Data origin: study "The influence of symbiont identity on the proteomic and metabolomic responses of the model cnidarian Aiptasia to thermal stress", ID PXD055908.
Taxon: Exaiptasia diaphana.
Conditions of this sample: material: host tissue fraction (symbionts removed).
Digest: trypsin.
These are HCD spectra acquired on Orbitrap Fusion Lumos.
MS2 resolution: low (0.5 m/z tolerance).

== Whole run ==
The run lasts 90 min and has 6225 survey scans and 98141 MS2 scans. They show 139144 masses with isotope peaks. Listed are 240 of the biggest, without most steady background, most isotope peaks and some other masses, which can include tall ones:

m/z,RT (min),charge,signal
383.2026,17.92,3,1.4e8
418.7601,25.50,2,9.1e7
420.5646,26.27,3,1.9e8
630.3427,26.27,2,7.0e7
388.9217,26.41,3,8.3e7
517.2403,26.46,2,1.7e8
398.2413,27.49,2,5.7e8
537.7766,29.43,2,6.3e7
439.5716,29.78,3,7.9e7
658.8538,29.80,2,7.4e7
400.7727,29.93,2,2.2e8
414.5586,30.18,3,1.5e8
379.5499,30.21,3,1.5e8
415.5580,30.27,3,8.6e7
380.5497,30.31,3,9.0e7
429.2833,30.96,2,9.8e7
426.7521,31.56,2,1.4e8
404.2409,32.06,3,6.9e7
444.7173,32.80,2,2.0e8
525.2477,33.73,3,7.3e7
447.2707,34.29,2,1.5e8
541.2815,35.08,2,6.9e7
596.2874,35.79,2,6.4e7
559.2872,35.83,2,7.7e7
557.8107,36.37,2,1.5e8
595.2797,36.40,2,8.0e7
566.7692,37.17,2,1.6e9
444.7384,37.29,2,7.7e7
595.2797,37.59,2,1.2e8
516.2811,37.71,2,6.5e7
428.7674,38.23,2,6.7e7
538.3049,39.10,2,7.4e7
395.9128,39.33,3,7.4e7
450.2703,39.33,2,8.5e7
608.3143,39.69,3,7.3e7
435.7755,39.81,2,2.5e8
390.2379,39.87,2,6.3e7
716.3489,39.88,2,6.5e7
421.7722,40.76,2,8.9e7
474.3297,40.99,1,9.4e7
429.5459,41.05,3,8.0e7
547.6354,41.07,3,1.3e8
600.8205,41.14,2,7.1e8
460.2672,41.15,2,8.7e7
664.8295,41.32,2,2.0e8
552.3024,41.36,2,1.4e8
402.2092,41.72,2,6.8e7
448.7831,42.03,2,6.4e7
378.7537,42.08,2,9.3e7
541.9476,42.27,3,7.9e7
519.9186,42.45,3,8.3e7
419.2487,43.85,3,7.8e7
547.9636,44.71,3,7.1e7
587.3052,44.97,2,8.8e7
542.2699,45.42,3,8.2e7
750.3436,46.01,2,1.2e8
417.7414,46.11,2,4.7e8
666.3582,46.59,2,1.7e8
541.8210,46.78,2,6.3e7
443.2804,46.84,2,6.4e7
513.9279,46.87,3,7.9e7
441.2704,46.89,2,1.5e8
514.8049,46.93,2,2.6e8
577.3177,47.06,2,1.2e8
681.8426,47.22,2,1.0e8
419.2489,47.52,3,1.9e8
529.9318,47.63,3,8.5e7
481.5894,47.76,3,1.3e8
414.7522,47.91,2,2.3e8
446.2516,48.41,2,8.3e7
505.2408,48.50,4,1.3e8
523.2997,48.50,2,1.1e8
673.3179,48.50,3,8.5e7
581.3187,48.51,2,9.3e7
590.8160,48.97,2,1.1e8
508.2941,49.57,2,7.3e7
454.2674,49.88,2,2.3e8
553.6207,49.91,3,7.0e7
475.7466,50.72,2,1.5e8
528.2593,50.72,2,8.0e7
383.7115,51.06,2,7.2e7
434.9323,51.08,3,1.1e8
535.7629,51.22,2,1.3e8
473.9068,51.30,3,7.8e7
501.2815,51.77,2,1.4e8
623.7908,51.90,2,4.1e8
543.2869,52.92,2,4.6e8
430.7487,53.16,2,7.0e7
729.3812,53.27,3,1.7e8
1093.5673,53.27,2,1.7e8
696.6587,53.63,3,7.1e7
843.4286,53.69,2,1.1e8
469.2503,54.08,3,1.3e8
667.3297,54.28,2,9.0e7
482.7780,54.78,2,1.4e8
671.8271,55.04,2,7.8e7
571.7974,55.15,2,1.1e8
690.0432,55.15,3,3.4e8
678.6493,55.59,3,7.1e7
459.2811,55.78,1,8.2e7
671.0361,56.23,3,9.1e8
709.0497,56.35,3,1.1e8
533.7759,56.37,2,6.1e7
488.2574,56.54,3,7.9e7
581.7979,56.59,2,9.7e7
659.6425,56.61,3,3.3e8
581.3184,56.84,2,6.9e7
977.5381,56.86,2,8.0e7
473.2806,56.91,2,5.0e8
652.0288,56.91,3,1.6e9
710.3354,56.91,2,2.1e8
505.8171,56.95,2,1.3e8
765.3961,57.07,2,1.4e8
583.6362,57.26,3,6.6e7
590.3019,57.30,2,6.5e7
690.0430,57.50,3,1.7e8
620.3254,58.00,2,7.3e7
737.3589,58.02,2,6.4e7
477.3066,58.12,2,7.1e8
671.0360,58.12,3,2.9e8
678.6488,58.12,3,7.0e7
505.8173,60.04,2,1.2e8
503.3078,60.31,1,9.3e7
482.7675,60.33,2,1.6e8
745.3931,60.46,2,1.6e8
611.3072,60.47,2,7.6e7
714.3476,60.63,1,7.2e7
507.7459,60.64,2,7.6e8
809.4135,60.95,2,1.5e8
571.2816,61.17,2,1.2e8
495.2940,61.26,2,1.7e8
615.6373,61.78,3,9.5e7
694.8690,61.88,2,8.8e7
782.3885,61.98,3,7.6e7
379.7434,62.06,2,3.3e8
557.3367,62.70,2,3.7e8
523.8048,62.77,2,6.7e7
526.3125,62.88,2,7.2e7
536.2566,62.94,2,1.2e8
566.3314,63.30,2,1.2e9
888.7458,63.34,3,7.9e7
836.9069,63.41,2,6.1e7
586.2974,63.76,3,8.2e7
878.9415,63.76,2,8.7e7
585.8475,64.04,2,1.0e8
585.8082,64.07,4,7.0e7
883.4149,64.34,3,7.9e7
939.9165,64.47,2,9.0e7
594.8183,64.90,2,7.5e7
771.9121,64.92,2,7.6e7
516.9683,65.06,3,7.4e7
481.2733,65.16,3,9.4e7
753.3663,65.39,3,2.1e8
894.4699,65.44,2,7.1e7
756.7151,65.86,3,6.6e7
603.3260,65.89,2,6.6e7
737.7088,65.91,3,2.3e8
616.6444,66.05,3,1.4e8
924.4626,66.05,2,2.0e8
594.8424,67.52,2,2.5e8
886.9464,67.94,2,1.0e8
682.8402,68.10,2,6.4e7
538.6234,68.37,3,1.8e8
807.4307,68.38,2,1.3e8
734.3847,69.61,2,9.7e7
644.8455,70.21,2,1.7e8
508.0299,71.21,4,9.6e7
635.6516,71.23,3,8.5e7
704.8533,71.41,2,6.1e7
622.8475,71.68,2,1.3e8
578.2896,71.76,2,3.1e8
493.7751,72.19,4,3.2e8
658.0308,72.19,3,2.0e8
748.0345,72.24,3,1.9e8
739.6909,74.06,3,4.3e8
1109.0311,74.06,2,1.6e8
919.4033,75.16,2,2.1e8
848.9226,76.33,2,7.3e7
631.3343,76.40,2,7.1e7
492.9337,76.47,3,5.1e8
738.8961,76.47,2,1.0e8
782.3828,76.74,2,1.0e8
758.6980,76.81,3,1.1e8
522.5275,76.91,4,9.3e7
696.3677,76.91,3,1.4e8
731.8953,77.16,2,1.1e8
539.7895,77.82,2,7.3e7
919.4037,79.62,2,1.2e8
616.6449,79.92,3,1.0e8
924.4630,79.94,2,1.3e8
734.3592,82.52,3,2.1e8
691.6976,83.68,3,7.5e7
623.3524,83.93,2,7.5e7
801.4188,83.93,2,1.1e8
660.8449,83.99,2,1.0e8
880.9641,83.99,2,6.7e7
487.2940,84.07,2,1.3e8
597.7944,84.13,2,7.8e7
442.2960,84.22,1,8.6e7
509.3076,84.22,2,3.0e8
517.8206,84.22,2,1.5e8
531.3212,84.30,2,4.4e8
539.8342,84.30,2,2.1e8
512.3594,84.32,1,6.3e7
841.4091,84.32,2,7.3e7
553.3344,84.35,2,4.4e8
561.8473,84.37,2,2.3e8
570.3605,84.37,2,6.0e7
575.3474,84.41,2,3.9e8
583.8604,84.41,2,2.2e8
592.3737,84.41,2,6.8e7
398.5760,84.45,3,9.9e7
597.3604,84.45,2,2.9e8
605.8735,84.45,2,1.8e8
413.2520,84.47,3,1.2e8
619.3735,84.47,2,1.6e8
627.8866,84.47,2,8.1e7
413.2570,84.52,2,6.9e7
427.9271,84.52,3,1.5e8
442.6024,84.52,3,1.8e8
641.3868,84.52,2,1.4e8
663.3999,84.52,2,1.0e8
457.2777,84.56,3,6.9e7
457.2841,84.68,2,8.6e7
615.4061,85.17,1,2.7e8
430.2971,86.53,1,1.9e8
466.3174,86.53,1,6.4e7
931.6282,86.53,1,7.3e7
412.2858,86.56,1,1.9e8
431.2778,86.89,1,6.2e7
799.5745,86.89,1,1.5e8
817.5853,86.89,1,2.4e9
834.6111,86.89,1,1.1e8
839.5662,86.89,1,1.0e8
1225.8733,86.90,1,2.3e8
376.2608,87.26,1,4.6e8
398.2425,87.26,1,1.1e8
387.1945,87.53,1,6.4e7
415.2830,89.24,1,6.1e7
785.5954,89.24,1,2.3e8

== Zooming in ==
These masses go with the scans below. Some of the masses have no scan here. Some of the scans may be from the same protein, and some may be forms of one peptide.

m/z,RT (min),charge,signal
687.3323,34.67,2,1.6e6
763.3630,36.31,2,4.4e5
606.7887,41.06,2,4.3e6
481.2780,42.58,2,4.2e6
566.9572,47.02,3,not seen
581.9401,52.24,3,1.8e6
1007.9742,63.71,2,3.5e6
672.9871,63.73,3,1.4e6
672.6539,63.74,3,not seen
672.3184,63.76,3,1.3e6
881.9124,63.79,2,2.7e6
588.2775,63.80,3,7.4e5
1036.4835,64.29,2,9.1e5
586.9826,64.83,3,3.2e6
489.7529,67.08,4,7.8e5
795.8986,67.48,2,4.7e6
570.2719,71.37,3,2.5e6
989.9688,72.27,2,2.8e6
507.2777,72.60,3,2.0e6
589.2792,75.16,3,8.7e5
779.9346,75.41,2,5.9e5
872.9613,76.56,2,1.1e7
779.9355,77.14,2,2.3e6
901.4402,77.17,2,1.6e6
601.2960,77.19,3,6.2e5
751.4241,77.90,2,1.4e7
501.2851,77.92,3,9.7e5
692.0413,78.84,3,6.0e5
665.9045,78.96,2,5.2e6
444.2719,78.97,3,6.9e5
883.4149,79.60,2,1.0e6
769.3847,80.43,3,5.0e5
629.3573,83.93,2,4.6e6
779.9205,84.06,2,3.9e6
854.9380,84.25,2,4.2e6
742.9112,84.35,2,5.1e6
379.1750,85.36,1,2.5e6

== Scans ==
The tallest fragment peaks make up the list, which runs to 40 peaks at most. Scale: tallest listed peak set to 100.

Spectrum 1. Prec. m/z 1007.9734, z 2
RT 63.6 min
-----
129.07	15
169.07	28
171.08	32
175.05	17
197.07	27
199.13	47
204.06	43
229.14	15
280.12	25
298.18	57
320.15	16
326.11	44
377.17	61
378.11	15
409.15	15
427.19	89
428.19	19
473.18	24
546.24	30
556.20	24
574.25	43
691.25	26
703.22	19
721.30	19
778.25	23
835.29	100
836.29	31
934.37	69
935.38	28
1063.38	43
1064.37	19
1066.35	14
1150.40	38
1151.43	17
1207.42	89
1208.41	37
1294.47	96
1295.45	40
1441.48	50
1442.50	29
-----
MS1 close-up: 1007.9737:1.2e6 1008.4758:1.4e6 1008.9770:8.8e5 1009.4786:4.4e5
Top candidate: TPVEFFSGSEVGSGAADTTR (99%)
Protein: Uncharacterized protein (A0A913X4I0)
Identified fragments:
| m/z | ion |
|---|---|
| 175.05 | y1 |
| 377.17 | y3 |
| 691.25 | y7 |
| 778.25 | y8 |
| 835.29 | y9 |
| 934.37 | y10 |
| 1063.38 | y11 |
| 1150.40 | y12 |
| 1207.42 | y13 |
| 1294.47 | y14 |
| 1441.48 | y15 |
| 199.13 | b2 |
| 298.18 | b3 |
| 427.19 | b4 |
| 574.25 | b5 |
| 721.30 | b6 |
| 280.12 | b3-H2O |
| 409.15 | b4-H2O |
| 556.20 | b5-H2O |
| 703.22 | b6-H2O |
| 171.08 | a2 |
| 546.24 | a5 |
| 378.11 | y3 13C |
| 428.19 | b4 13C |
| 836.29 | y9 13C |
| 935.38 | y10 13C |
| 1064.37 | y11 13C |
| 1151.43 | y12 13C |
| 1208.41 | y13 13C |
| 1295.45 | y14 13C |
| 1442.50 | y15 13C |

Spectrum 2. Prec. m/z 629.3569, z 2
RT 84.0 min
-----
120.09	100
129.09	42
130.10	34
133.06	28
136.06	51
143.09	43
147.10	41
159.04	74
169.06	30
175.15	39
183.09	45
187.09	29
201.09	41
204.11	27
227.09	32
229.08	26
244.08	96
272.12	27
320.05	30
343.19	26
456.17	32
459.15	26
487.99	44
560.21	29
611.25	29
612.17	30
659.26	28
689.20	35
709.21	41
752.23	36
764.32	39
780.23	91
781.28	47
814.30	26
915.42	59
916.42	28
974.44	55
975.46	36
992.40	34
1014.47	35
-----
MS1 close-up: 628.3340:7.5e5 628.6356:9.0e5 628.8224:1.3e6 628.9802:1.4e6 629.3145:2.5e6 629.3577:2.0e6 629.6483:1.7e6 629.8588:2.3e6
Top candidate: DQVTAEVAALLK (90%)
Protein: Bifunctional glutamate/proline--tRNA ligase (A0A913YA95)
Identified fragments:
| m/z | ion |
|---|---|
| 147.10 | y1 |
| 915.42 | y9 |
| 1014.47 | y10 |
| 244.08 | b2 |
| 343.19 | b3 |
| 129.09 | y1-H2O |
| 227.09 | b2-NH3 |
| 814.30 | b8 or y8 |
| 916.42 | y9 13C |

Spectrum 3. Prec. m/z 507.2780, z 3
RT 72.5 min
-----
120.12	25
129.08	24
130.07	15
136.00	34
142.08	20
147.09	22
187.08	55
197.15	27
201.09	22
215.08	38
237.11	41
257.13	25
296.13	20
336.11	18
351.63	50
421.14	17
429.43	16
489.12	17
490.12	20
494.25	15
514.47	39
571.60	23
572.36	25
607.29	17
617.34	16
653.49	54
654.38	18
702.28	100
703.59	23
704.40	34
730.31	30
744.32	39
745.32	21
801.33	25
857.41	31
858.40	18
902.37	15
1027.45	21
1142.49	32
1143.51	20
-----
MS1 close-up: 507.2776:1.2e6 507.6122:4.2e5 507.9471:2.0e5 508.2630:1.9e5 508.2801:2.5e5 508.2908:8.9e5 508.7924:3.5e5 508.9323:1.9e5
Top candidate: ITYDGLLHIEAFK (99%)
Protein: SHSP domain-containing protein (A0A913XFB3)
Identified fragments:
| m/z | ion |
|---|---|
| 147.09 | y1 |
| 494.25 | y4 |
| 607.29 | y5 |
| 744.32 | y6 |
| 857.41 | y7 |
| 429.43 | y7 2+ |
| 1027.45 | y9 |
| 514.47 | y9 2+ |
| 1142.49 | y10 |
| 571.60 | y10 2+ |
| 653.49 | y11 2+ |
| 215.08 | b2 |
| 129.08 | y1-H2O |
| 197.15 | b2-H2O |
| 187.08 | a2 |
| 120.12 | immonium F |
| 136.00 | immonium Y |
| 745.32 | y6 13C |
| 858.40 | y7 13C |
| 1143.51 | y10 13C |

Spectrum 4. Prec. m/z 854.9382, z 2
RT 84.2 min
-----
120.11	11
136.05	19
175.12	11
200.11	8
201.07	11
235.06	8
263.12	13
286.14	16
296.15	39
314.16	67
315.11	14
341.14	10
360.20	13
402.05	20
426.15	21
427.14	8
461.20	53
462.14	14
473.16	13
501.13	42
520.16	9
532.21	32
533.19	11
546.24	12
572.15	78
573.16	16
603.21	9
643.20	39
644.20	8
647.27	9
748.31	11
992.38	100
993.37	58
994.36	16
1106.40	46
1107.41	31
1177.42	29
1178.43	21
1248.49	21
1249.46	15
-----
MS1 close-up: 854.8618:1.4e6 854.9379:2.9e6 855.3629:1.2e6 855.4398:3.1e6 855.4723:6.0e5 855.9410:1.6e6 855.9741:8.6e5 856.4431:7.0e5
Top candidate: [Acetyl]-ASLFAANPFTTSVGQR (99%)
Protein: TOM1-like protein 2 (A0A913X575)
Identified fragments:
| m/z | ion |
|---|---|
| 175.12 | y1 |
| 360.20 | y3 |
| 546.24 | y5 |
| 647.27 | y6 |
| 748.31 | y7 |
| 992.38 | y9 |
| 1106.40 | y10 |
| 1177.42 | y11 |
| 1248.49 | y12 |
| 201.07 | b2 |
| 314.16 | b3 |
| 461.20 | b4 |
| 532.21 | b5 |
| 603.21 | b6 |
| 296.15 | b3-H2O |
| 286.14 | a3 |
| 120.11 | immonium F |
| 462.14 | b4 13C |
| 533.19 | b5 13C |
| 993.37 | y9 13C |
| 1107.41 | y10 13C |
| 1178.43 | y11 13C |
| 1249.46 | y12 13C |

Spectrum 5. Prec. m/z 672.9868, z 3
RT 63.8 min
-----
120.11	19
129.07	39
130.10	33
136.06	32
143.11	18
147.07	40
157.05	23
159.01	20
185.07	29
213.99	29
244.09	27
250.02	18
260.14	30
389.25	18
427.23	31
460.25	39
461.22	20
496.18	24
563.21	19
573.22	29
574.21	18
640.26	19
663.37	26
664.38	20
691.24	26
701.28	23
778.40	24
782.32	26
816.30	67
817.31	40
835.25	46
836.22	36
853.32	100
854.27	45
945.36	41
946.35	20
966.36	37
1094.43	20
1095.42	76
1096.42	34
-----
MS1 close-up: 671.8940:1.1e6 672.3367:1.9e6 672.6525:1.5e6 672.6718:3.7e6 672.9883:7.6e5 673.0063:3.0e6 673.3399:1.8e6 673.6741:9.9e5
Top candidate: TPVEFFSGSEVGSGAADTTR picked at isotope +2 (90%)
Protein: Uncharacterized protein (A0A913X4I0)
Identified fragments:
| m/z | ion |
|---|---|
| 563.21 | y5 |
| 691.24 | y7 |
| 778.40 | y8 |
| 835.25 | y9 |
| 427.23 | b4 |
| 157.05 | y1-H2O |
| 120.11 | immonium F |

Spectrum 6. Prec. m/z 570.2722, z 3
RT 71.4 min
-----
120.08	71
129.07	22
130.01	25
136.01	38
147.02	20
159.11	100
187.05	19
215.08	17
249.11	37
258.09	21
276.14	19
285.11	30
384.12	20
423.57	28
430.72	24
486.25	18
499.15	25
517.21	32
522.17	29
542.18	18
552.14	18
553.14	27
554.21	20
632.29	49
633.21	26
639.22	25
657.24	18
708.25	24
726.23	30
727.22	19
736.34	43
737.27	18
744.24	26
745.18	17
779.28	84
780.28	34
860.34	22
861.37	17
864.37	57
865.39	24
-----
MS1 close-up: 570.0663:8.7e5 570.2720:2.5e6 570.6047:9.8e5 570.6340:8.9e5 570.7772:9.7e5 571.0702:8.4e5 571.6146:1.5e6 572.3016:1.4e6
Top candidate: HFVDASSWFDLQEK (99%)
Protein: Uncharacterized protein (A0A913X4I0)
Identified fragments:
| m/z | ion |
|---|---|
| 147.02 | y1 |
| 276.14 | y2 |
| 517.21 | y4 |
| 632.29 | y5 |
| 779.28 | y6 |
| 285.11 | b2 |
| 384.12 | b3 |
| 499.15 | b4 |
| 657.24 | b6 |
| 744.24 | b7 |
| 129.07 | y1-H2O |
| 130.01 | y1-NH3 |
| 258.09 | y2-H2O |
| 552.14 | b5-H2O |
| 639.22 | b6-H2O |
| 726.23 | b7-H2O |
| 708.25 | b12-H2O 2+ |
| 542.18 | a5 |
| 120.08 | immonium F |
| 159.11 | immonium W |
| 633.21 | y5 13C |
| 780.28 | y6 13C |

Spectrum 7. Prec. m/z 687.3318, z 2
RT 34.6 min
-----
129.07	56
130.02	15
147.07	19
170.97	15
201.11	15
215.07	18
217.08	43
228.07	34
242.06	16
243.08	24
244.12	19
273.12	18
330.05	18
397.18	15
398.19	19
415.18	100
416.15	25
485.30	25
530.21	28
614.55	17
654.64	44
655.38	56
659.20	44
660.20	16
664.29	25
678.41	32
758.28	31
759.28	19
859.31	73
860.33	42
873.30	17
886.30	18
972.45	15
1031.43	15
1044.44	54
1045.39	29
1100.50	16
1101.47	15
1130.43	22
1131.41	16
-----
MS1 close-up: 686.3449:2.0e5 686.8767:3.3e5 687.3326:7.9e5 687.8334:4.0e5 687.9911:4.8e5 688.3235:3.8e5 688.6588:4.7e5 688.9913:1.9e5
Top candidate: TDLGQTVEDPNGK (99%)
Protein: Uncharacterized protein (A0A913X4I0)
Identified fragments:
| m/z | ion |
|---|---|
| 147.07 | y1 |
| 415.18 | y4 |
| 530.21 | y5 |
| 659.20 | y6 |
| 758.28 | y7 |
| 859.31 | y8 |
| 1044.44 | y10 |
| 217.08 | b2 |
| 330.05 | b3 |
| 129.07 | y1-H2O |
| 397.18 | y4-H2O |
| 398.19 | y4-NH3 |
| 485.30 | y9-H2O 2+ |
| 678.41 | p-H2O 2+ |
| 416.15 | y4 13C |
| 660.20 | y6 13C |
| 759.28 | y7 13C |
| 860.33 | y8 13C |
| 1045.39 | y10 13C |

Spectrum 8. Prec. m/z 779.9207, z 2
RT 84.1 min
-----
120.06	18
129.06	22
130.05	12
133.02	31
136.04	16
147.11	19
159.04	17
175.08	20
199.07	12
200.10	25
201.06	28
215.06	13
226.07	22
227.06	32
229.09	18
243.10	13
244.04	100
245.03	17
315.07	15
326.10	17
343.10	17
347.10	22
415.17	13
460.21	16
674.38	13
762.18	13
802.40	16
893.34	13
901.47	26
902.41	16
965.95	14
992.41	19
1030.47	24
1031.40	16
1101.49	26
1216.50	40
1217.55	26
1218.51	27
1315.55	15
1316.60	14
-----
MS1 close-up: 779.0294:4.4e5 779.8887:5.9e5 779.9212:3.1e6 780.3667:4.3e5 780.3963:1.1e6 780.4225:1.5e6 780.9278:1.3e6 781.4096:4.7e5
Top candidate: DQVDAEVQTLLSLK (99%)
Protein: Bifunctional glutamate/proline--tRNA ligase (A0A913YA95)
Identified fragments:
| m/z | ion |
|---|---|
| 147.11 | y1 |
| 347.10 | y3 |
| 460.21 | y4 |
| 674.38 | y6 |
| 802.40 | y7 |
| 901.47 | y8 |
| 1030.47 | y9 |
| 1101.49 | y10 |
| 1216.50 | y11 |
| 1315.55 | y12 |
| 244.04 | b2 |
| 343.10 | b3 |
| 129.06 | y1-H2O |
| 243.10 | y2-NH3 |
| 226.07 | b2-H2O |
| 227.06 | b2-NH3 |
| 326.10 | b3-NH3 |
| 315.07 | a3 |
| 902.41 | y8 13C |
| 1031.40 | y9 13C |
| 1217.55 | y11 13C |
| 1316.60 | y12 13C |

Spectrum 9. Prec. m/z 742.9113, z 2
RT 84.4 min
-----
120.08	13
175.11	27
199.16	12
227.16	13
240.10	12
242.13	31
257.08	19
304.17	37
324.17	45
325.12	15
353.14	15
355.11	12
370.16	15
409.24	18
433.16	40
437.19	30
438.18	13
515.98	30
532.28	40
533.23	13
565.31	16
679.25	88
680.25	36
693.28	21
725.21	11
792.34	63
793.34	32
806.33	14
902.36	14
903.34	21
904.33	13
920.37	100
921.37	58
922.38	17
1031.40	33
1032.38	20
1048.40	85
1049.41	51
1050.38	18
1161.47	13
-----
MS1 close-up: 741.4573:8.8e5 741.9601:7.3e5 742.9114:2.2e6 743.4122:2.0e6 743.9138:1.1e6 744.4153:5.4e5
Top candidate: [Gln->pyro-Glu]-QVLLQQLFVEER (99%)
Protein: Uncharacterized protein (A0A913X4I0)
Identified fragments:
| m/z | ion |
|---|---|
| 175.11 | y1 |
| 304.17 | y2 |
| 433.16 | y3 |
| 532.28 | y4 |
| 679.25 | y5 |
| 792.34 | y6 |
| 920.37 | y7 |
| 1048.40 | y8 |
| 1161.47 | y9 |
| 324.17 | b3 |
| 437.19 | b4 |
| 565.31 | b5 |
| 693.28 | b6 |
| 806.33 | b7 |
| 902.36 | y7-H2O |
| 903.34 | y7-NH3 |
| 409.24 | a4 |
| 120.08 | immonium F |
| 533.23 | y4 13C |
| 680.25 | y5 13C |
| 793.34 | y6 13C |
| 904.33 | y7-NH3 13C |
| 921.37 | y7 13C |
| 1049.41 | y8 13C |

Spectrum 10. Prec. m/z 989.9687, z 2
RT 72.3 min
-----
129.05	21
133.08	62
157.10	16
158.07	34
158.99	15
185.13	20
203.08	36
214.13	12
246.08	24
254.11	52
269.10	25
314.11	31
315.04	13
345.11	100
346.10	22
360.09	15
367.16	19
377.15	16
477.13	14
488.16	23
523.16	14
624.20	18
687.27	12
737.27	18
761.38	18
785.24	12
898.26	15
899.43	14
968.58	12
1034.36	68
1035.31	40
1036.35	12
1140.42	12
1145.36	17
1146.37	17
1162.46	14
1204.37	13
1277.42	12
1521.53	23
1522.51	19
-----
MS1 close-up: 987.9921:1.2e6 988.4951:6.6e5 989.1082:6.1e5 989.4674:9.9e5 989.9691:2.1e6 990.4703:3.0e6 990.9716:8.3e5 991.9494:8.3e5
Top candidate: ALC[Carbamidomethyl]IPFDQPAEITSEC[Carbamidomethyl]K (99%)
Protein: Bifunctional glutamate/proline--tRNA ligase (A0A913YA95)
Identified fragments:
| m/z | ion |
|---|---|
| 523.16 | y4 |
| 624.20 | y5 |
| 737.27 | y6 |
| 1034.36 | y9 |
| 1162.46 | y10 |
| 1277.42 | y11 |
| 1521.53 | y13 |
| 761.38 | y13 2+ |
| 185.13 | b2 |
| 345.11 | b3 |
| 129.05 | y1-H2O |
| 1145.36 | y10-NH3 |
| 157.10 | a2 |
| 1035.31 | y9 13C |
| 1522.51 | y13 13C |

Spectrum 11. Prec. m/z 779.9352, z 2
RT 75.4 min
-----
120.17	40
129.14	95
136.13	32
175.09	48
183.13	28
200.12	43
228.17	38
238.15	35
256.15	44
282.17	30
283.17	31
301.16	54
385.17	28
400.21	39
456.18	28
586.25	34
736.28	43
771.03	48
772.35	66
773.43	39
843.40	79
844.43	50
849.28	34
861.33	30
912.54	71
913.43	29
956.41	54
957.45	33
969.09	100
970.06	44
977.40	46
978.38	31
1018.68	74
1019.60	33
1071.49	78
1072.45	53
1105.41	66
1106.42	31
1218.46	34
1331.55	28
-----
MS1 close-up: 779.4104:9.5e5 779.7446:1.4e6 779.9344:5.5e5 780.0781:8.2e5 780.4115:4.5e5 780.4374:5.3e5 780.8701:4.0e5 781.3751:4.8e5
Top candidate: QVLLQQLFVEE[Carbamidomethyl]R (35%); or QVLLQQLFVE[Carbamidomethyl]ER (35%)
The peaks do not settle the modification site.
Protein: Uncharacterized protein (A0A913X4I0), if the peptide is right
Identified fragments for the first candidate:
| m/z | ion |
|---|---|
| 175.09 | y1 |
| 736.28 | y5 |
| 849.28 | y6 |
| 977.40 | y7 |
| 1105.41 | y8 |
| 1218.46 | y9 |
| 1331.55 | y10 |
| 228.17 | b2 |
| 200.12 | a2 |
| 771.03 | p-H2O 2+ |
| 120.17 | immonium F |
| 978.38 | y7 13C |
| 1106.42 | y8 13C |

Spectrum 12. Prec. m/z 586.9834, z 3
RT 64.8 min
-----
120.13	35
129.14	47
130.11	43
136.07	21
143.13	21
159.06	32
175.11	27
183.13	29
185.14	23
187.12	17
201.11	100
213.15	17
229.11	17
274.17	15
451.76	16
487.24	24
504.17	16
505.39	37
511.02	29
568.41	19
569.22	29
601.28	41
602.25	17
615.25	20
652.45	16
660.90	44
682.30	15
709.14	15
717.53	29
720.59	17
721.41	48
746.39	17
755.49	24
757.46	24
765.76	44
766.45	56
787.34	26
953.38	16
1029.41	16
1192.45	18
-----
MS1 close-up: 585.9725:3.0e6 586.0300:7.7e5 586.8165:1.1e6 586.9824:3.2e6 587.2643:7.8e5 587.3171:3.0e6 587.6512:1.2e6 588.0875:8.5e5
Top candidate: DLPLKYNQWNNVVR (99%)
Protein: Bifunctional glutamate/proline--tRNA ligase (A0A913YA95)
Identified fragments:
| m/z | ion |
|---|---|
| 175.11 | y1 |
| 274.17 | y2 |
| 187.12 | y3 2+ |
| 487.24 | y4 |
| 601.28 | y5 |
| 787.34 | y6 |
| 1029.41 | y8 |
| 1192.45 | y9 |
| 660.90 | y10 2+ |
| 717.53 | y11 2+ |
| 765.76 | y12 2+ |
| 511.02 | y12 3+ |
| 229.11 | b2 |
| 201.11 | a2 |
| 136.07 | immonium Y |
| 159.06 | immonium W |
| 602.25 | y5 13C |

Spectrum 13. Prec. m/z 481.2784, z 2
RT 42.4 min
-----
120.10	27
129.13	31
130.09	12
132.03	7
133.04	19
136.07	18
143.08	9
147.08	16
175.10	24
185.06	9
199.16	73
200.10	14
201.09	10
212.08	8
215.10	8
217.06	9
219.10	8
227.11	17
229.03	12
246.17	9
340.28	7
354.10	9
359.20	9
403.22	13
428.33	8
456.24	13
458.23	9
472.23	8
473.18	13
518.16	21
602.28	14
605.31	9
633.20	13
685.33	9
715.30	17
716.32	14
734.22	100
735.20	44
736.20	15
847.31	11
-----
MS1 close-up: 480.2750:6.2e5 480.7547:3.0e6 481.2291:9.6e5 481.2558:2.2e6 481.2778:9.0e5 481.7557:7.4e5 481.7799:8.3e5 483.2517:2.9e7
Top candidate: NNQFVLVK (99%)
Protein: Bifunctional glutamate/proline--tRNA ligase (A0A913YA95)
Identified fragments:
| m/z | ion |
|---|---|
| 147.08 | y1 |
| 246.17 | y2 |
| 359.20 | y3 |
| 458.23 | y4 |
| 605.31 | y5 |
| 229.03 | b2 |
| 129.13 | y1-H2O |
| 212.08 | b2-NH3 |
| 340.28 | b3-NH3 |
| 472.23 | p-H2O 2+ |
| 120.10 | immonium F |

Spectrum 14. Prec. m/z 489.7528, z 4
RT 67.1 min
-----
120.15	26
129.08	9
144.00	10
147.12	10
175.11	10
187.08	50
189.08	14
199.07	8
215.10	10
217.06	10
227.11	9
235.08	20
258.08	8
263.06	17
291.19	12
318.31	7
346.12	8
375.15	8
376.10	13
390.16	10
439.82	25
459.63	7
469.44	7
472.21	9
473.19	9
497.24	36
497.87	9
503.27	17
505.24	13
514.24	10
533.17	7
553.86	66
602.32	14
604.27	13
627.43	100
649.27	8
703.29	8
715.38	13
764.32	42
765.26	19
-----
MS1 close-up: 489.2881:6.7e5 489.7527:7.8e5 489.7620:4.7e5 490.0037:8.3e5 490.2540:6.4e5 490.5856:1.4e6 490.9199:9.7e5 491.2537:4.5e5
Top candidate: EKDHIADFAPEVAWVTK (90%)
Protein: Bifunctional glutamate/proline--tRNA ligase (A0A913YA95)
Identified fragments:
| m/z | ion |
|---|---|
| 147.12 | y1 |
| 533.17 | y4 |
| 604.27 | y5 |
| 258.08 | b2 |
| 187.08 | b3 2+ |
| 514.24 | b9 2+ |
| 627.43 | b11 2+ |
| 129.08 | y1-H2O |
| 505.24 | b9-H2O 2+ |
| 553.86 | b10-H2O 2+ |
| 703.29 | y6 or b13-H2O 2+ |
| 120.15 | immonium F |

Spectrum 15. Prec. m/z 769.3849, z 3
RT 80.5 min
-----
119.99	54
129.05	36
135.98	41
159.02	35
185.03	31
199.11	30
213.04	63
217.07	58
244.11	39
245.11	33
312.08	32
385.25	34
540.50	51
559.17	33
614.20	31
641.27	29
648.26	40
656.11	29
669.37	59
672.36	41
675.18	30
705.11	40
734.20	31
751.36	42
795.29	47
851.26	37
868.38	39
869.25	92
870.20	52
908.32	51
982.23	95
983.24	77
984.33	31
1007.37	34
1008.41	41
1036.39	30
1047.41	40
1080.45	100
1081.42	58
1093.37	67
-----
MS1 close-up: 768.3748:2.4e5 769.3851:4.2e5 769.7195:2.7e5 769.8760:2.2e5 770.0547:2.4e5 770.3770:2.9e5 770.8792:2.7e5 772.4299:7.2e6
Top candidate: EWHATEDIPFPDVPPEVLSK (90%)
Protein: Uncharacterized protein (A0A913X4I0)
Identified fragments:
| m/z | ion |
|---|---|
| 672.36 | y6 |
| 868.38 | y8 |
| 869.25 | b7 |
| 982.23 | b8 |
| 129.05 | y1-H2O |
| 540.50 | y10 2+ or b9 2+ |
| 614.20 | y11 2+ or b10 2+ |
| 1080.45 | y10 or b19 2+ |
| 119.99 | immonium F |
| 159.02 | immonium W |
| 870.20 | b7 13C |

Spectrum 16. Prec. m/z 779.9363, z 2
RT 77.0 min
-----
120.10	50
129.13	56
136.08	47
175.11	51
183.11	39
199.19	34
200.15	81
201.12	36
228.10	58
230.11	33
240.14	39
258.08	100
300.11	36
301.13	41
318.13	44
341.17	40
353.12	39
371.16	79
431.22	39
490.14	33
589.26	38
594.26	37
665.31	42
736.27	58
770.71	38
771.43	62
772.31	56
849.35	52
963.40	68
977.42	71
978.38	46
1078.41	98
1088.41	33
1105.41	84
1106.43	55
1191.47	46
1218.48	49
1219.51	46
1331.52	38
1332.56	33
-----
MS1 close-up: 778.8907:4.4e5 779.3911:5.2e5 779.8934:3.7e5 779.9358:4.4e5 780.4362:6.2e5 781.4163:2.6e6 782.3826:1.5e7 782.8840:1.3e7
Top candidate: QVLLQQLFVEE[Carbamidomethyl]R (40%); or QVLLQQLFVE[Carbamidomethyl]ER (35%)
The peaks do not settle the modification site.
Protein: Uncharacterized protein (A0A913X4I0), if the peptide is right
Identified fragments for the first candidate:
| m/z | ion |
|---|---|
| 175.11 | y1 |
| 490.14 | y3 |
| 589.26 | y4 |
| 736.27 | y5 |
| 849.35 | y6 |
| 977.42 | y7 |
| 1105.41 | y8 |
| 1218.48 | y9 |
| 1331.52 | y10 |
| 228.10 | b2 |
| 341.17 | b3 |
| 200.15 | a2 |
| 770.71 | p-H2O 2+ |
| 120.10 | immonium F |
| 978.38 | y7 13C |
| 1106.43 | y8 13C |
| 1219.51 | y9 13C |
| 1332.56 | y10 13C |

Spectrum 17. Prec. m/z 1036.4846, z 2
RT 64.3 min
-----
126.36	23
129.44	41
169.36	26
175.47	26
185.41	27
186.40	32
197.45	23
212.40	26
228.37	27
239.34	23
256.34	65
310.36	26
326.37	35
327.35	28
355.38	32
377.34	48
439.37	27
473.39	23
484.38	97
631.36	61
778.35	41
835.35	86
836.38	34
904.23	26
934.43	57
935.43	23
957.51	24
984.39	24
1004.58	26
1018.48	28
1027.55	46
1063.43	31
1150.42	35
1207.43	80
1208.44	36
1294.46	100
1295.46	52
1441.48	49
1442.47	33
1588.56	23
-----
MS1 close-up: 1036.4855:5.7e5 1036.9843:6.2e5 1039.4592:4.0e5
Compared with scan 1, this peptide measures about 57.02 Da heavier. Shared peaks include that scan's y3, y9, y10, y11, y12, y13, y14 and y15. Shifted by that mass: scan 1's b2 to 256.34, b3 to 355.38, b4 to 484.38, b5 to 631.36.
Top candidate: [Carbamidomethyl]-TPVEFFSGSEVGSGAADTTR (80%)
Protein: Uncharacterized protein (A0A913X4I0), if the peptide is right
Identified fragments:
| m/z | ion |
|---|---|
| 377.34 | y3 |
| 835.35 | y9 |
| 934.43 | y10 |
| 1063.43 | y11 |
| 1150.42 | y12 |
| 1207.43 | y13 |
| 1294.46 | y14 |
| 1441.48 | y15 |
| 1588.56 | y16 |
| 957.51 | y19 2+ |
| 256.34 | b2 |
| 355.38 | b3 |
| 484.38 | b4 |
| 631.36 | b5 |
| 904.23 | b8-H2O |
| 778.35 | y8 or b6 |
| 1027.55 | p-H2O 2+ |
| 836.38 | y9 13C |
| 935.43 | y10 13C |
| 1208.44 | y13 13C |
| 1295.46 | y14 13C |
| 1442.47 | y15 13C |

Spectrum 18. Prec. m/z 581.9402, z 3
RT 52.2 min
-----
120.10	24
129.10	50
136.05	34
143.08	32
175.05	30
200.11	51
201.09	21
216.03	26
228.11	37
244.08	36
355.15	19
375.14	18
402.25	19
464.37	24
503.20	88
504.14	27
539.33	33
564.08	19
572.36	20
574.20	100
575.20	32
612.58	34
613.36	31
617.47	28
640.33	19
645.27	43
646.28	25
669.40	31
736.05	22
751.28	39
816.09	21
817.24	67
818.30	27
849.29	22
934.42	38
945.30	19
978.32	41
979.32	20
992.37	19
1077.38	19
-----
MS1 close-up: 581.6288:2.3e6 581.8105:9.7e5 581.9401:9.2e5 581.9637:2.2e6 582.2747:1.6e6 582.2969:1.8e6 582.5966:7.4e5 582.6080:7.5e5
Top candidate: NEYLFVEC[Carbamidomethyl]DGDKVR (99%)
Protein: Uncharacterized protein (A0A913X4I0)
Identified fragments:
| m/z | ion |
|---|---|
| 175.05 | y1 |
| 402.25 | y3 |
| 574.20 | y5 |
| 849.29 | y7 |
| 978.32 | y8 |
| 1077.38 | y9 |
| 539.33 | y9 2+ |
| 612.58 | y10 2+ |
| 669.40 | y11 2+ |
| 751.28 | y12 2+ |
| 244.08 | b2 |
| 736.05 | b12 2+ |
| 216.03 | a2 |
| 120.10 | immonium F |
| 136.05 | immonium Y |
| 575.20 | y5 13C |
| 979.32 | y8 13C |

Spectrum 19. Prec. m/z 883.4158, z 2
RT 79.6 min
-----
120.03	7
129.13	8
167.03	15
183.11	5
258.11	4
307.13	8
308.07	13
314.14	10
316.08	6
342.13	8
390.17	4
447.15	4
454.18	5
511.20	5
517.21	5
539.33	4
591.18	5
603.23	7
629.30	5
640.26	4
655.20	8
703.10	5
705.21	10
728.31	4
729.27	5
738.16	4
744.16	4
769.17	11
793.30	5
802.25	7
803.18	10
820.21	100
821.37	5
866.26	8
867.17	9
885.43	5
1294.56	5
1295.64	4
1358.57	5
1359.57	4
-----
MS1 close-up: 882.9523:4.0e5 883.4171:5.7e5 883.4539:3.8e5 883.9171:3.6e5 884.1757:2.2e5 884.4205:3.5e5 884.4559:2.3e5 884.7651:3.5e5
Top candidate: [Carbamidomethyl]-HFVDASSWFDLQEK (20%); or H[Carbamidomethyl]FVDASSWFDLQEK (15%)
The peaks do not settle the modification site.
Protein: Uncharacterized protein (A0A913X4I0), if the peptide is right
Identified fragments for the first candidate:
| m/z | ion |
|---|---|
| 517.21 | y4 |
| 342.13 | b2 |
| 129.13 | y1-H2O |
| 258.11 | y2-H2O |
| 167.03 | a1 |
| 314.14 | a2 |
| 120.03 | immonium F |

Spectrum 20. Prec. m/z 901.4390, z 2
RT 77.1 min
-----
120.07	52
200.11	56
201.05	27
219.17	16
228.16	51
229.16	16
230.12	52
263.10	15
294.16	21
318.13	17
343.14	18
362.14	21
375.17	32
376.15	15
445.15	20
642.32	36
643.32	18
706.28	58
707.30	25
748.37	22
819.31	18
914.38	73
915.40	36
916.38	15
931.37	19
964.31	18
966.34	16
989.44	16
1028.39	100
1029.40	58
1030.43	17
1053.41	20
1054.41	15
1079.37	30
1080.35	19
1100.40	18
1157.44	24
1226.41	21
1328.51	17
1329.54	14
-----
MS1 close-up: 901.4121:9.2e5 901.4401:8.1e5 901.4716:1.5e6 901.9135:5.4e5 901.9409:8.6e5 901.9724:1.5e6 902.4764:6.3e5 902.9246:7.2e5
Top candidate: DNLENYSFLPTTIM[Oxidation]K (98%)
Protein: Uncharacterized protein (A0A913X4I0)
Identified fragments:
| m/z | ion |
|---|---|
| 294.16 | y2 |
| 706.28 | y6 |
| 1053.41 | y9 |
| 230.12 | b2 |
| 343.14 | b3 |
| 1079.37 | b9-NH3 |
| 819.31 | y7 or b7-NH3 |
| 966.34 | b8-NH3 or y8 |
| 120.07 | immonium F |
| 707.30 | y6 13C |
| 1054.41 | y9 13C |
| 1080.35 | b9-NH3 13C |

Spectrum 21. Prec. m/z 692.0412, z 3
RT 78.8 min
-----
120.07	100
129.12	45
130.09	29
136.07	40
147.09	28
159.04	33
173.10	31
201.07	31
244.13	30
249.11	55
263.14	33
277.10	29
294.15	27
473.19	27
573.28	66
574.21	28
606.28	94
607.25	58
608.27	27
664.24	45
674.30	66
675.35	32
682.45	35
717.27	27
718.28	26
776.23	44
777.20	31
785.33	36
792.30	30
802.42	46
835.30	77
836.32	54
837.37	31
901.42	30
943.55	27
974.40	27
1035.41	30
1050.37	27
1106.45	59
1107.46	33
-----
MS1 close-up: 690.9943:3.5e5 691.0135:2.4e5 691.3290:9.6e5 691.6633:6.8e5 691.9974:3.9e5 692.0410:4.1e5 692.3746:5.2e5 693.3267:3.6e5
Relative to scan 8, this peptide measures about 515.27 Da heavier. The peaks in common include scan 8's y1, y6, y7 and y8.
Top candidate: TSGAAKDQVDAEVQTLLSLK (90%)
Protein: Bifunctional glutamate/proline--tRNA ligase (A0A913YA95)
Identified fragments:
| m/z | ion |
|---|---|
| 147.09 | y1 |
| 573.28 | y5 |
| 674.30 | y6 |
| 802.42 | y7 |
| 901.42 | y8 |
| 943.55 | y18 2+ |
| 574.21 | y5 13C |
| 675.35 | y6 13C |

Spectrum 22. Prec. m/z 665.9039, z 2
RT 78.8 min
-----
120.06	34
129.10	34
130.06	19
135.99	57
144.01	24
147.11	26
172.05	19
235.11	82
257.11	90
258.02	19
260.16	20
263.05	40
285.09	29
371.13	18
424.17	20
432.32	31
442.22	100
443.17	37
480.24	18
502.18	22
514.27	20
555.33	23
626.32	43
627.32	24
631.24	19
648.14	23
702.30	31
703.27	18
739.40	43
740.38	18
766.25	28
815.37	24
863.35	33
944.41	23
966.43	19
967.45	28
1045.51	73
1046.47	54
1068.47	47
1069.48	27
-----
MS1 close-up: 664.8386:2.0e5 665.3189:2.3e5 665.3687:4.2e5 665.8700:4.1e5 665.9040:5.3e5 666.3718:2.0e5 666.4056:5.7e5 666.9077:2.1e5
Top candidate: VYTDLLAIPVVK (99%)
Protein: Bifunctional glutamate/proline--tRNA ligase (A0A913YA95)
Identified fragments:
| m/z | ion |
|---|---|
| 147.11 | y1 |
| 442.22 | y4 |
| 555.33 | y5 |
| 626.32 | y6 |
| 739.40 | y7 |
| 967.45 | y9 |
| 1068.47 | y10 |
| 263.05 | b2 |
| 129.10 | y1-H2O |
| 424.17 | y4-H2O |
| 235.11 | a2 |
| 135.99 | immonium Y |
| 443.17 | y4 13C |
| 740.38 | y7 13C |
| 1069.48 | y10 13C |

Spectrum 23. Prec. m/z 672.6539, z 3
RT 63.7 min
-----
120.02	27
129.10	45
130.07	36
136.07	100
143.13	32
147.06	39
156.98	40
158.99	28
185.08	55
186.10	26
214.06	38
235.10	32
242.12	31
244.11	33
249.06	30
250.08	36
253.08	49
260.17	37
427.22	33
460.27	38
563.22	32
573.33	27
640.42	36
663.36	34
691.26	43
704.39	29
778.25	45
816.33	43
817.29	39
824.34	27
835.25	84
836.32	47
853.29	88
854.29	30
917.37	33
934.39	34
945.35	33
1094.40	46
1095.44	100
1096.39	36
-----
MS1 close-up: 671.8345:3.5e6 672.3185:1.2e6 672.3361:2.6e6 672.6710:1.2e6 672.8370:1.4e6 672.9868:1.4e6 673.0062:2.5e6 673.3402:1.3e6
Top candidate: TPVEFFSGSEVGSGAADTTR picked at isotope +1 (90%)
Protein: Uncharacterized protein (A0A913X4I0)
Identified fragments:
| m/z | ion |
|---|---|
| 563.22 | y5 |
| 691.26 | y7 |
| 778.25 | y8 |
| 835.25 | y9 |
| 934.39 | y10 |
| 427.22 | b4 |
| 156.98 | y1-H2O |
| 120.02 | immonium F |
| 836.32 | y9 13C |

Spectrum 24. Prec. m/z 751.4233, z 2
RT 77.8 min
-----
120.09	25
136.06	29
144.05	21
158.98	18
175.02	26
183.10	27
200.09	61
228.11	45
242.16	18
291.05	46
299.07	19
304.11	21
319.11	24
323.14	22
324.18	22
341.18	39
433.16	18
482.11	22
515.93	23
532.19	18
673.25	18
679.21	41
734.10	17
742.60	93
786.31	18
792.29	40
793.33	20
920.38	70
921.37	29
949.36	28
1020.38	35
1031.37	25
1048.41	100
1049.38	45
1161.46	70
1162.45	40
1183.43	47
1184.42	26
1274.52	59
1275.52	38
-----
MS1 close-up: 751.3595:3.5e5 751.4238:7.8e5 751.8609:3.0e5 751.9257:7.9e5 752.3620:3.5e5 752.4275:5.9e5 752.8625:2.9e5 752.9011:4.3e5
Relative to scan 9, this peptide measures about 17.02 Da heavier. Shared peaks include that scan's y2, y3, y4, y5, y6, y7, y8 and y9. Moved by the same mass: scan 9's b3 to 341.18.
Top candidate: QVLLQQLFVEER (99%)
Protein: Uncharacterized protein (A0A913X4I0)
Identified fragments:
| m/z | ion |
|---|---|
| 175.02 | y1 |
| 304.11 | y2 |
| 433.16 | y3 |
| 532.19 | y4 |
| 679.21 | y5 |
| 792.29 | y6 |
| 920.38 | y7 |
| 1048.41 | y8 |
| 1161.46 | y9 |
| 1274.52 | y10 |
| 228.11 | b2 |
| 341.18 | b3 |
| 1031.37 | y8-NH3 |
| 323.14 | b3-H2O |
| 200.09 | a2 |
| 742.60 | p-H2O 2+ |
| 120.09 | immonium F |
| 793.33 | y6 13C |
| 921.37 | y7 13C |
| 1049.38 | y8 13C |
| 1162.45 | y9 13C |
| 1275.52 | y10 13C |

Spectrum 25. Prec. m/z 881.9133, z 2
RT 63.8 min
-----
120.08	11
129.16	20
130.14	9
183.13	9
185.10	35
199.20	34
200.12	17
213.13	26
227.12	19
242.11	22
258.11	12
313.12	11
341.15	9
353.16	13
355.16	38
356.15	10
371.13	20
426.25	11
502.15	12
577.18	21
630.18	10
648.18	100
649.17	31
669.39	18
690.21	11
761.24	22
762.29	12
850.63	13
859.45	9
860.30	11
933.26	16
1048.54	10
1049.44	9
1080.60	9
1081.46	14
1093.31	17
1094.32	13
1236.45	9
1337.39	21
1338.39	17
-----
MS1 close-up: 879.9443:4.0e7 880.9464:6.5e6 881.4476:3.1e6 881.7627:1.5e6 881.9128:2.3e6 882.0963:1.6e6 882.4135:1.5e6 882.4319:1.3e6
Top candidate: IIQAPFC[Carbamidomethyl]GDIPC[Carbamidomethyl]EDK (99%)
Protein: Bifunctional glutamate/proline--tRNA ligase (A0A913YA95)
Identified fragments:
| m/z | ion |
|---|---|
| 648.18 | y5 |
| 761.24 | y6 |
| 933.26 | y8 |
| 1093.31 | y9 |
| 1337.39 | y11 |
| 669.39 | y11 2+ |
| 227.12 | b2 |
| 355.16 | b3 |
| 426.25 | b4 |
| 630.18 | y5-H2O |
| 199.20 | a2 |
| 120.08 | immonium F |
| 356.15 | b3 13C |
| 649.17 | y5 13C |
| 762.29 | y6 13C |
| 1094.32 | y9 13C |
| 1338.39 | y11 13C |

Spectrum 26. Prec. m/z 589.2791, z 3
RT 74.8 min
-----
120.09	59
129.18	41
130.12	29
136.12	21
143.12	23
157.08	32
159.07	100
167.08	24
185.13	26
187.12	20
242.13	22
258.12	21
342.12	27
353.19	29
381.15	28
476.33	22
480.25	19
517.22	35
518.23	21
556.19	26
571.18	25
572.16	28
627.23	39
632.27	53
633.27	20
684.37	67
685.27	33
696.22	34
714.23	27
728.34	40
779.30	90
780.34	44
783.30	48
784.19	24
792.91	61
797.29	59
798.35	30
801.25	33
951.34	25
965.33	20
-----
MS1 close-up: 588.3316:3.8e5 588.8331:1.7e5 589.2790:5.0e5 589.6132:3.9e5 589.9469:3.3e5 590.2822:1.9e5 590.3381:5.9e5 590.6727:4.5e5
Top candidate: H[Carbamidomethyl]FVDASSWFDLQEK (50%); or [Carbamidomethyl]-HFVDASSWFDLQEK (20%)
The peaks do not settle the modification site.
Protein: Uncharacterized protein (A0A913X4I0), if the peptide is right
Identified fragments for the first candidate:
| m/z | ion |
|---|---|
| 517.22 | y4 |
| 632.27 | y5 |
| 779.30 | y6 |
| 965.33 | y7 |
| 342.12 | b2 |
| 556.19 | b4 |
| 627.23 | b5 |
| 714.23 | b6 |
| 801.25 | b7 |
| 258.12 | y2-H2O |
| 696.22 | b6-H2O |
| 783.30 | b7-H2O |
| 167.08 | a1 |
| 120.09 | immonium F |
| 159.07 | immonium W |
| 633.27 | y5 13C |
| 780.34 | y6 13C |
| 784.19 | b7-H2O 13C |

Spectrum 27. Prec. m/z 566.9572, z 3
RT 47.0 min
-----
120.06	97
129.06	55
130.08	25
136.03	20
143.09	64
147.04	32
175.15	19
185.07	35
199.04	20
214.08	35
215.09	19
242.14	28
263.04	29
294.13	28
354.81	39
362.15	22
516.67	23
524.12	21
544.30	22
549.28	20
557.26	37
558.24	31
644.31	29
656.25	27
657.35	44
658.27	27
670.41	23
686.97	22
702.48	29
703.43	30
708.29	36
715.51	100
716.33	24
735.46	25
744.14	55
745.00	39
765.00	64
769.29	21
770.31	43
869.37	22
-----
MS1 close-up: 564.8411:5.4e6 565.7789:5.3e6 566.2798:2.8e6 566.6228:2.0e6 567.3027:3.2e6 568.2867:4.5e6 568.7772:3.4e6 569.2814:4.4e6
Top candidate: unknown

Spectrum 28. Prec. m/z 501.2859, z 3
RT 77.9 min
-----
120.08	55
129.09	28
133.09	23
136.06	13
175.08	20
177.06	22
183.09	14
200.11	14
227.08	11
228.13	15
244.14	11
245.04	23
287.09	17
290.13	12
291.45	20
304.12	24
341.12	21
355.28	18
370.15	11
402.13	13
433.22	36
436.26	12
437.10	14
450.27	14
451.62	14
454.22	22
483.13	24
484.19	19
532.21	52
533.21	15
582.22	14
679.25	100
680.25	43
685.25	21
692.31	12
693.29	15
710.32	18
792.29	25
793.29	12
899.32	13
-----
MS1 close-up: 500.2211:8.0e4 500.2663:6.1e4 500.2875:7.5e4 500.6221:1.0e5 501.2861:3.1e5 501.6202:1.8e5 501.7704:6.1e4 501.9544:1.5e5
Same neutral mass as scan 24, in a different charge state and at about the same time. Shared peaks include that scan's b2, b3, y1, y2, y3, y4, y5 and y6.
Top candidate: QVLLQQLFVEER (99%)
Protein: Uncharacterized protein (A0A913X4I0)
Identified fragments:
| m/z | ion |
|---|---|
| 175.08 | y1 |
| 304.12 | y2 |
| 433.22 | y3 |
| 532.21 | y4 |
| 679.25 | y5 |
| 792.29 | y6 |
| 228.13 | b2 |
| 341.12 | b3 |
| 454.22 | b4 |
| 582.22 | b5 |
| 710.32 | b6 |
| 287.09 | y2-NH3 |
| 436.26 | b4-H2O |
| 692.31 | b6-H2O |
| 200.11 | a2 |
| 120.08 | immonium F |
| 533.21 | y4 13C |
| 680.25 | y5 13C |
| 793.29 | y6 13C |

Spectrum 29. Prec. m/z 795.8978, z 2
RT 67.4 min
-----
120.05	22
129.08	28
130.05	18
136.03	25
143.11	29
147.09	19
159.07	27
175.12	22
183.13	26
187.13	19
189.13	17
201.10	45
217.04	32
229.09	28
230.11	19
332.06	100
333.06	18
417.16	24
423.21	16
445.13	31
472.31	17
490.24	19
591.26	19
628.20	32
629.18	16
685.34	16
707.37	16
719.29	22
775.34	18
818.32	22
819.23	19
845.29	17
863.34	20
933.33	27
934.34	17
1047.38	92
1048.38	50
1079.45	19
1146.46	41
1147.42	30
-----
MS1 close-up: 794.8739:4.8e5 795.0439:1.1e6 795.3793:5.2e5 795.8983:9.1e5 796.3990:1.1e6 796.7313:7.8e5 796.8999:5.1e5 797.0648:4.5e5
Top candidate: SEDLVNDVQTTLEK (99%)
Protein: Bifunctional glutamate/proline--tRNA ligase (A0A913YA95)
Identified fragments:
| m/z | ion |
|---|---|
| 147.09 | y1 |
| 490.24 | y4 |
| 591.26 | y5 |
| 719.29 | y6 |
| 818.32 | y7 |
| 933.33 | y8 |
| 1047.38 | y9 |
| 1146.46 | y10 |
| 217.04 | b2 |
| 332.06 | b3 |
| 445.13 | b4 |
| 129.08 | y1-H2O |
| 189.13 | a2 |
| 417.16 | a4 |
| 934.34 | y8 13C |
| 1048.38 | y9 13C |
| 1147.42 | y10 13C |

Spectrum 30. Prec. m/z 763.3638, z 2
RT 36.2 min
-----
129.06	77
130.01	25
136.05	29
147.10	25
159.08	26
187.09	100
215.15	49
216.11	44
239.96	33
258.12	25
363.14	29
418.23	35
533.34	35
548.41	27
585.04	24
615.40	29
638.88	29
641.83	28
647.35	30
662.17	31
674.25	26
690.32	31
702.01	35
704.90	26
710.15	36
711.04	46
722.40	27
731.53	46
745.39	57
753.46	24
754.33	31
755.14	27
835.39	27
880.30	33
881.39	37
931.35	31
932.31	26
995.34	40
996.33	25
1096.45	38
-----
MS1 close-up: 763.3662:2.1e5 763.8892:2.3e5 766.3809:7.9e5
Top candidate: TLTNTDAM[Oxidation]EGLSTR (99%)
Protein: Dynamin-1-like protein (A0A913YKX0)
Identified fragments:
| m/z | ion |
|---|---|
| 363.14 | y3 |
| 533.34 | y5 |
| 662.17 | y6 |
| 880.30 | y8 |
| 995.34 | y9 |
| 1096.45 | y10 |
| 215.15 | b2 |
| 258.12 | y2-H2O |
| 187.09 | a2 |
| 754.33 | p-H2O 2+ |
| 996.33 | y9 13C |

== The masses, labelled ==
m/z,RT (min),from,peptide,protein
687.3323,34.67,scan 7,TDLGQTVEDPNGK,Uncharacterized protein (A0A913X4I0)
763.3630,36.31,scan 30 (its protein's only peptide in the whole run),TLTNTDAM[Oxidation]EGLSTR,Dynamin-1-like protein (A0A913YKX0) (rests on one peptide)
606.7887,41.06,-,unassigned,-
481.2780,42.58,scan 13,NNQFVLVK,Bifunctional glutamate/proline--tRNA ligase (A0A913YA95)
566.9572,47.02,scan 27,unassigned,-
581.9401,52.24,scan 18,NEYLFVEC[Carbamidomethyl]DGDKVR,Uncharacterized protein (A0A913X4I0)
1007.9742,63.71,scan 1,TPVEFFSGSEVGSGAADTTR,Uncharacterized protein (A0A913X4I0)
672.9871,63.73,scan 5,TPVEFFSGSEVGSGAADTTR picked at isotope +2,Uncharacterized protein (A0A913X4I0)
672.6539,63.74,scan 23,TPVEFFSGSEVGSGAADTTR picked at isotope +1,Uncharacterized protein (A0A913X4I0)
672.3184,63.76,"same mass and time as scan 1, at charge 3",TPVEFFSGSEVGSGAADTTR,Uncharacterized protein (A0A913X4I0)
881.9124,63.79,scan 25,IIQAPFC[Carbamidomethyl]GDIPC[Carbamidomethyl]EDK,Bifunctional glutamate/proline--tRNA ligase (A0A913YA95)
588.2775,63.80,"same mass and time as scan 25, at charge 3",IIQAPFC[Carbamidomethyl]GDIPC[Carbamidomethyl]EDK,Bifunctional glutamate/proline--tRNA ligase (A0A913YA95)
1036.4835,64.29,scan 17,[Carbamidomethyl]-TPVEFFSGSEVGSGAADTTR (uncertain),"Uncharacterized protein (A0A913X4I0), if the peptide is right"
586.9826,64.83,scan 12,DLPLKYNQWNNVVR,Bifunctional glutamate/proline--tRNA ligase (A0A913YA95)
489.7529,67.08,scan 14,EKDHIADFAPEVAWVTK,Bifunctional glutamate/proline--tRNA ligase (A0A913YA95)
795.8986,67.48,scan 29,SEDLVNDVQTTLEK,Bifunctional glutamate/proline--tRNA ligase (A0A913YA95)
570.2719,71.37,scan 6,HFVDASSWFDLQEK,Uncharacterized protein (A0A913X4I0)
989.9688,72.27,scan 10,ALC[Carbamidomethyl]IPFDQPAEITSEC[Carbamidomethyl]K,Bifunctional glutamate/proline--tRNA ligase (A0A913YA95)
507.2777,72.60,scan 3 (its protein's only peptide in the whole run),ITYDGLLHIEAFK,SHSP domain-containing protein (A0A913XFB3) (rests on one peptide)
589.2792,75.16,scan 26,H[Carbamidomethyl]FVDASSWFDLQEK (only a guess),"Uncharacterized protein (A0A913X4I0), if the peptide is right"
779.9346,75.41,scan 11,QVLLQQLFVEE[Carbamidomethyl]R (only a guess),"Uncharacterized protein (A0A913X4I0), if the peptide is right"
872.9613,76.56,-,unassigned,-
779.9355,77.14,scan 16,QVLLQQLFVEE[Carbamidomethyl]R (only a guess),"Uncharacterized protein (A0A913X4I0), if the peptide is right"
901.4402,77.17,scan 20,DNLENYSFLPTTIM[Oxidation]K,Uncharacterized protein (A0A913X4I0)
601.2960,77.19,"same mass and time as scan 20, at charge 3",DNLENYSFLPTTIM[Oxidation]K,Uncharacterized protein (A0A913X4I0)
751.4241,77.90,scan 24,QVLLQQLFVEER,Uncharacterized protein (A0A913X4I0)
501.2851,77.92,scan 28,QVLLQQLFVEER,Uncharacterized protein (A0A913X4I0)
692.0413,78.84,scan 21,TSGAAKDQVDAEVQTLLSLK,Bifunctional glutamate/proline--tRNA ligase (A0A913YA95)
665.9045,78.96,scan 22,VYTDLLAIPVVK,Bifunctional glutamate/proline--tRNA ligase (A0A913YA95)
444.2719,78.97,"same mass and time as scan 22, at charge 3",VYTDLLAIPVVK,Bifunctional glutamate/proline--tRNA ligase (A0A913YA95)
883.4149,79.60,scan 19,[Carbamidomethyl]-HFVDASSWFDLQEK (only a guess),"Uncharacterized protein (A0A913X4I0), if the peptide is right"
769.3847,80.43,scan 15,EWHATEDIPFPDVPPEVLSK,Uncharacterized protein (A0A913X4I0)
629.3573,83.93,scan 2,DQVTAEVAALLK,Bifunctional glutamate/proline--tRNA ligase (A0A913YA95)
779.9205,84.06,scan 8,DQVDAEVQTLLSLK,Bifunctional glutamate/proline--tRNA ligase (A0A913YA95)
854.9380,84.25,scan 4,[Acetyl]-ASLFAANPFTTSVGQR,TOM1-like protein 2 (A0A913X575)
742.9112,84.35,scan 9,[Gln->pyro-Glu]-QVLLQQLFVEER,Uncharacterized protein (A0A913X4I0)
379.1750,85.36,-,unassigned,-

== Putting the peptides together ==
- Scans 1, 5, 6, 7, 9, 15, 18, 20, 23, 24 and 28: 7 peptides of Uncharacterized protein (A0A913X4I0). These scans cover residues 67-78, 155-174, 234-247, 258-272, 487-499, 522-541 and 687-700 of its 717 residues. Scans 11, 16, 17, 19 and 26 may belong here too.
- Scans 2, 8, 10, 12, 13, 14, 21, 22, 25 and 29: 10 peptides of Bifunctional glutamate/proline--tRNA ligase (A0A913YA95). These scans cover residues 814-825, 890-909, 1043-1059, 1092-1105, 1149-1160, 1330-1337, 1348-1361, 1396-1410 and 1432-1448 of its 1468 residues.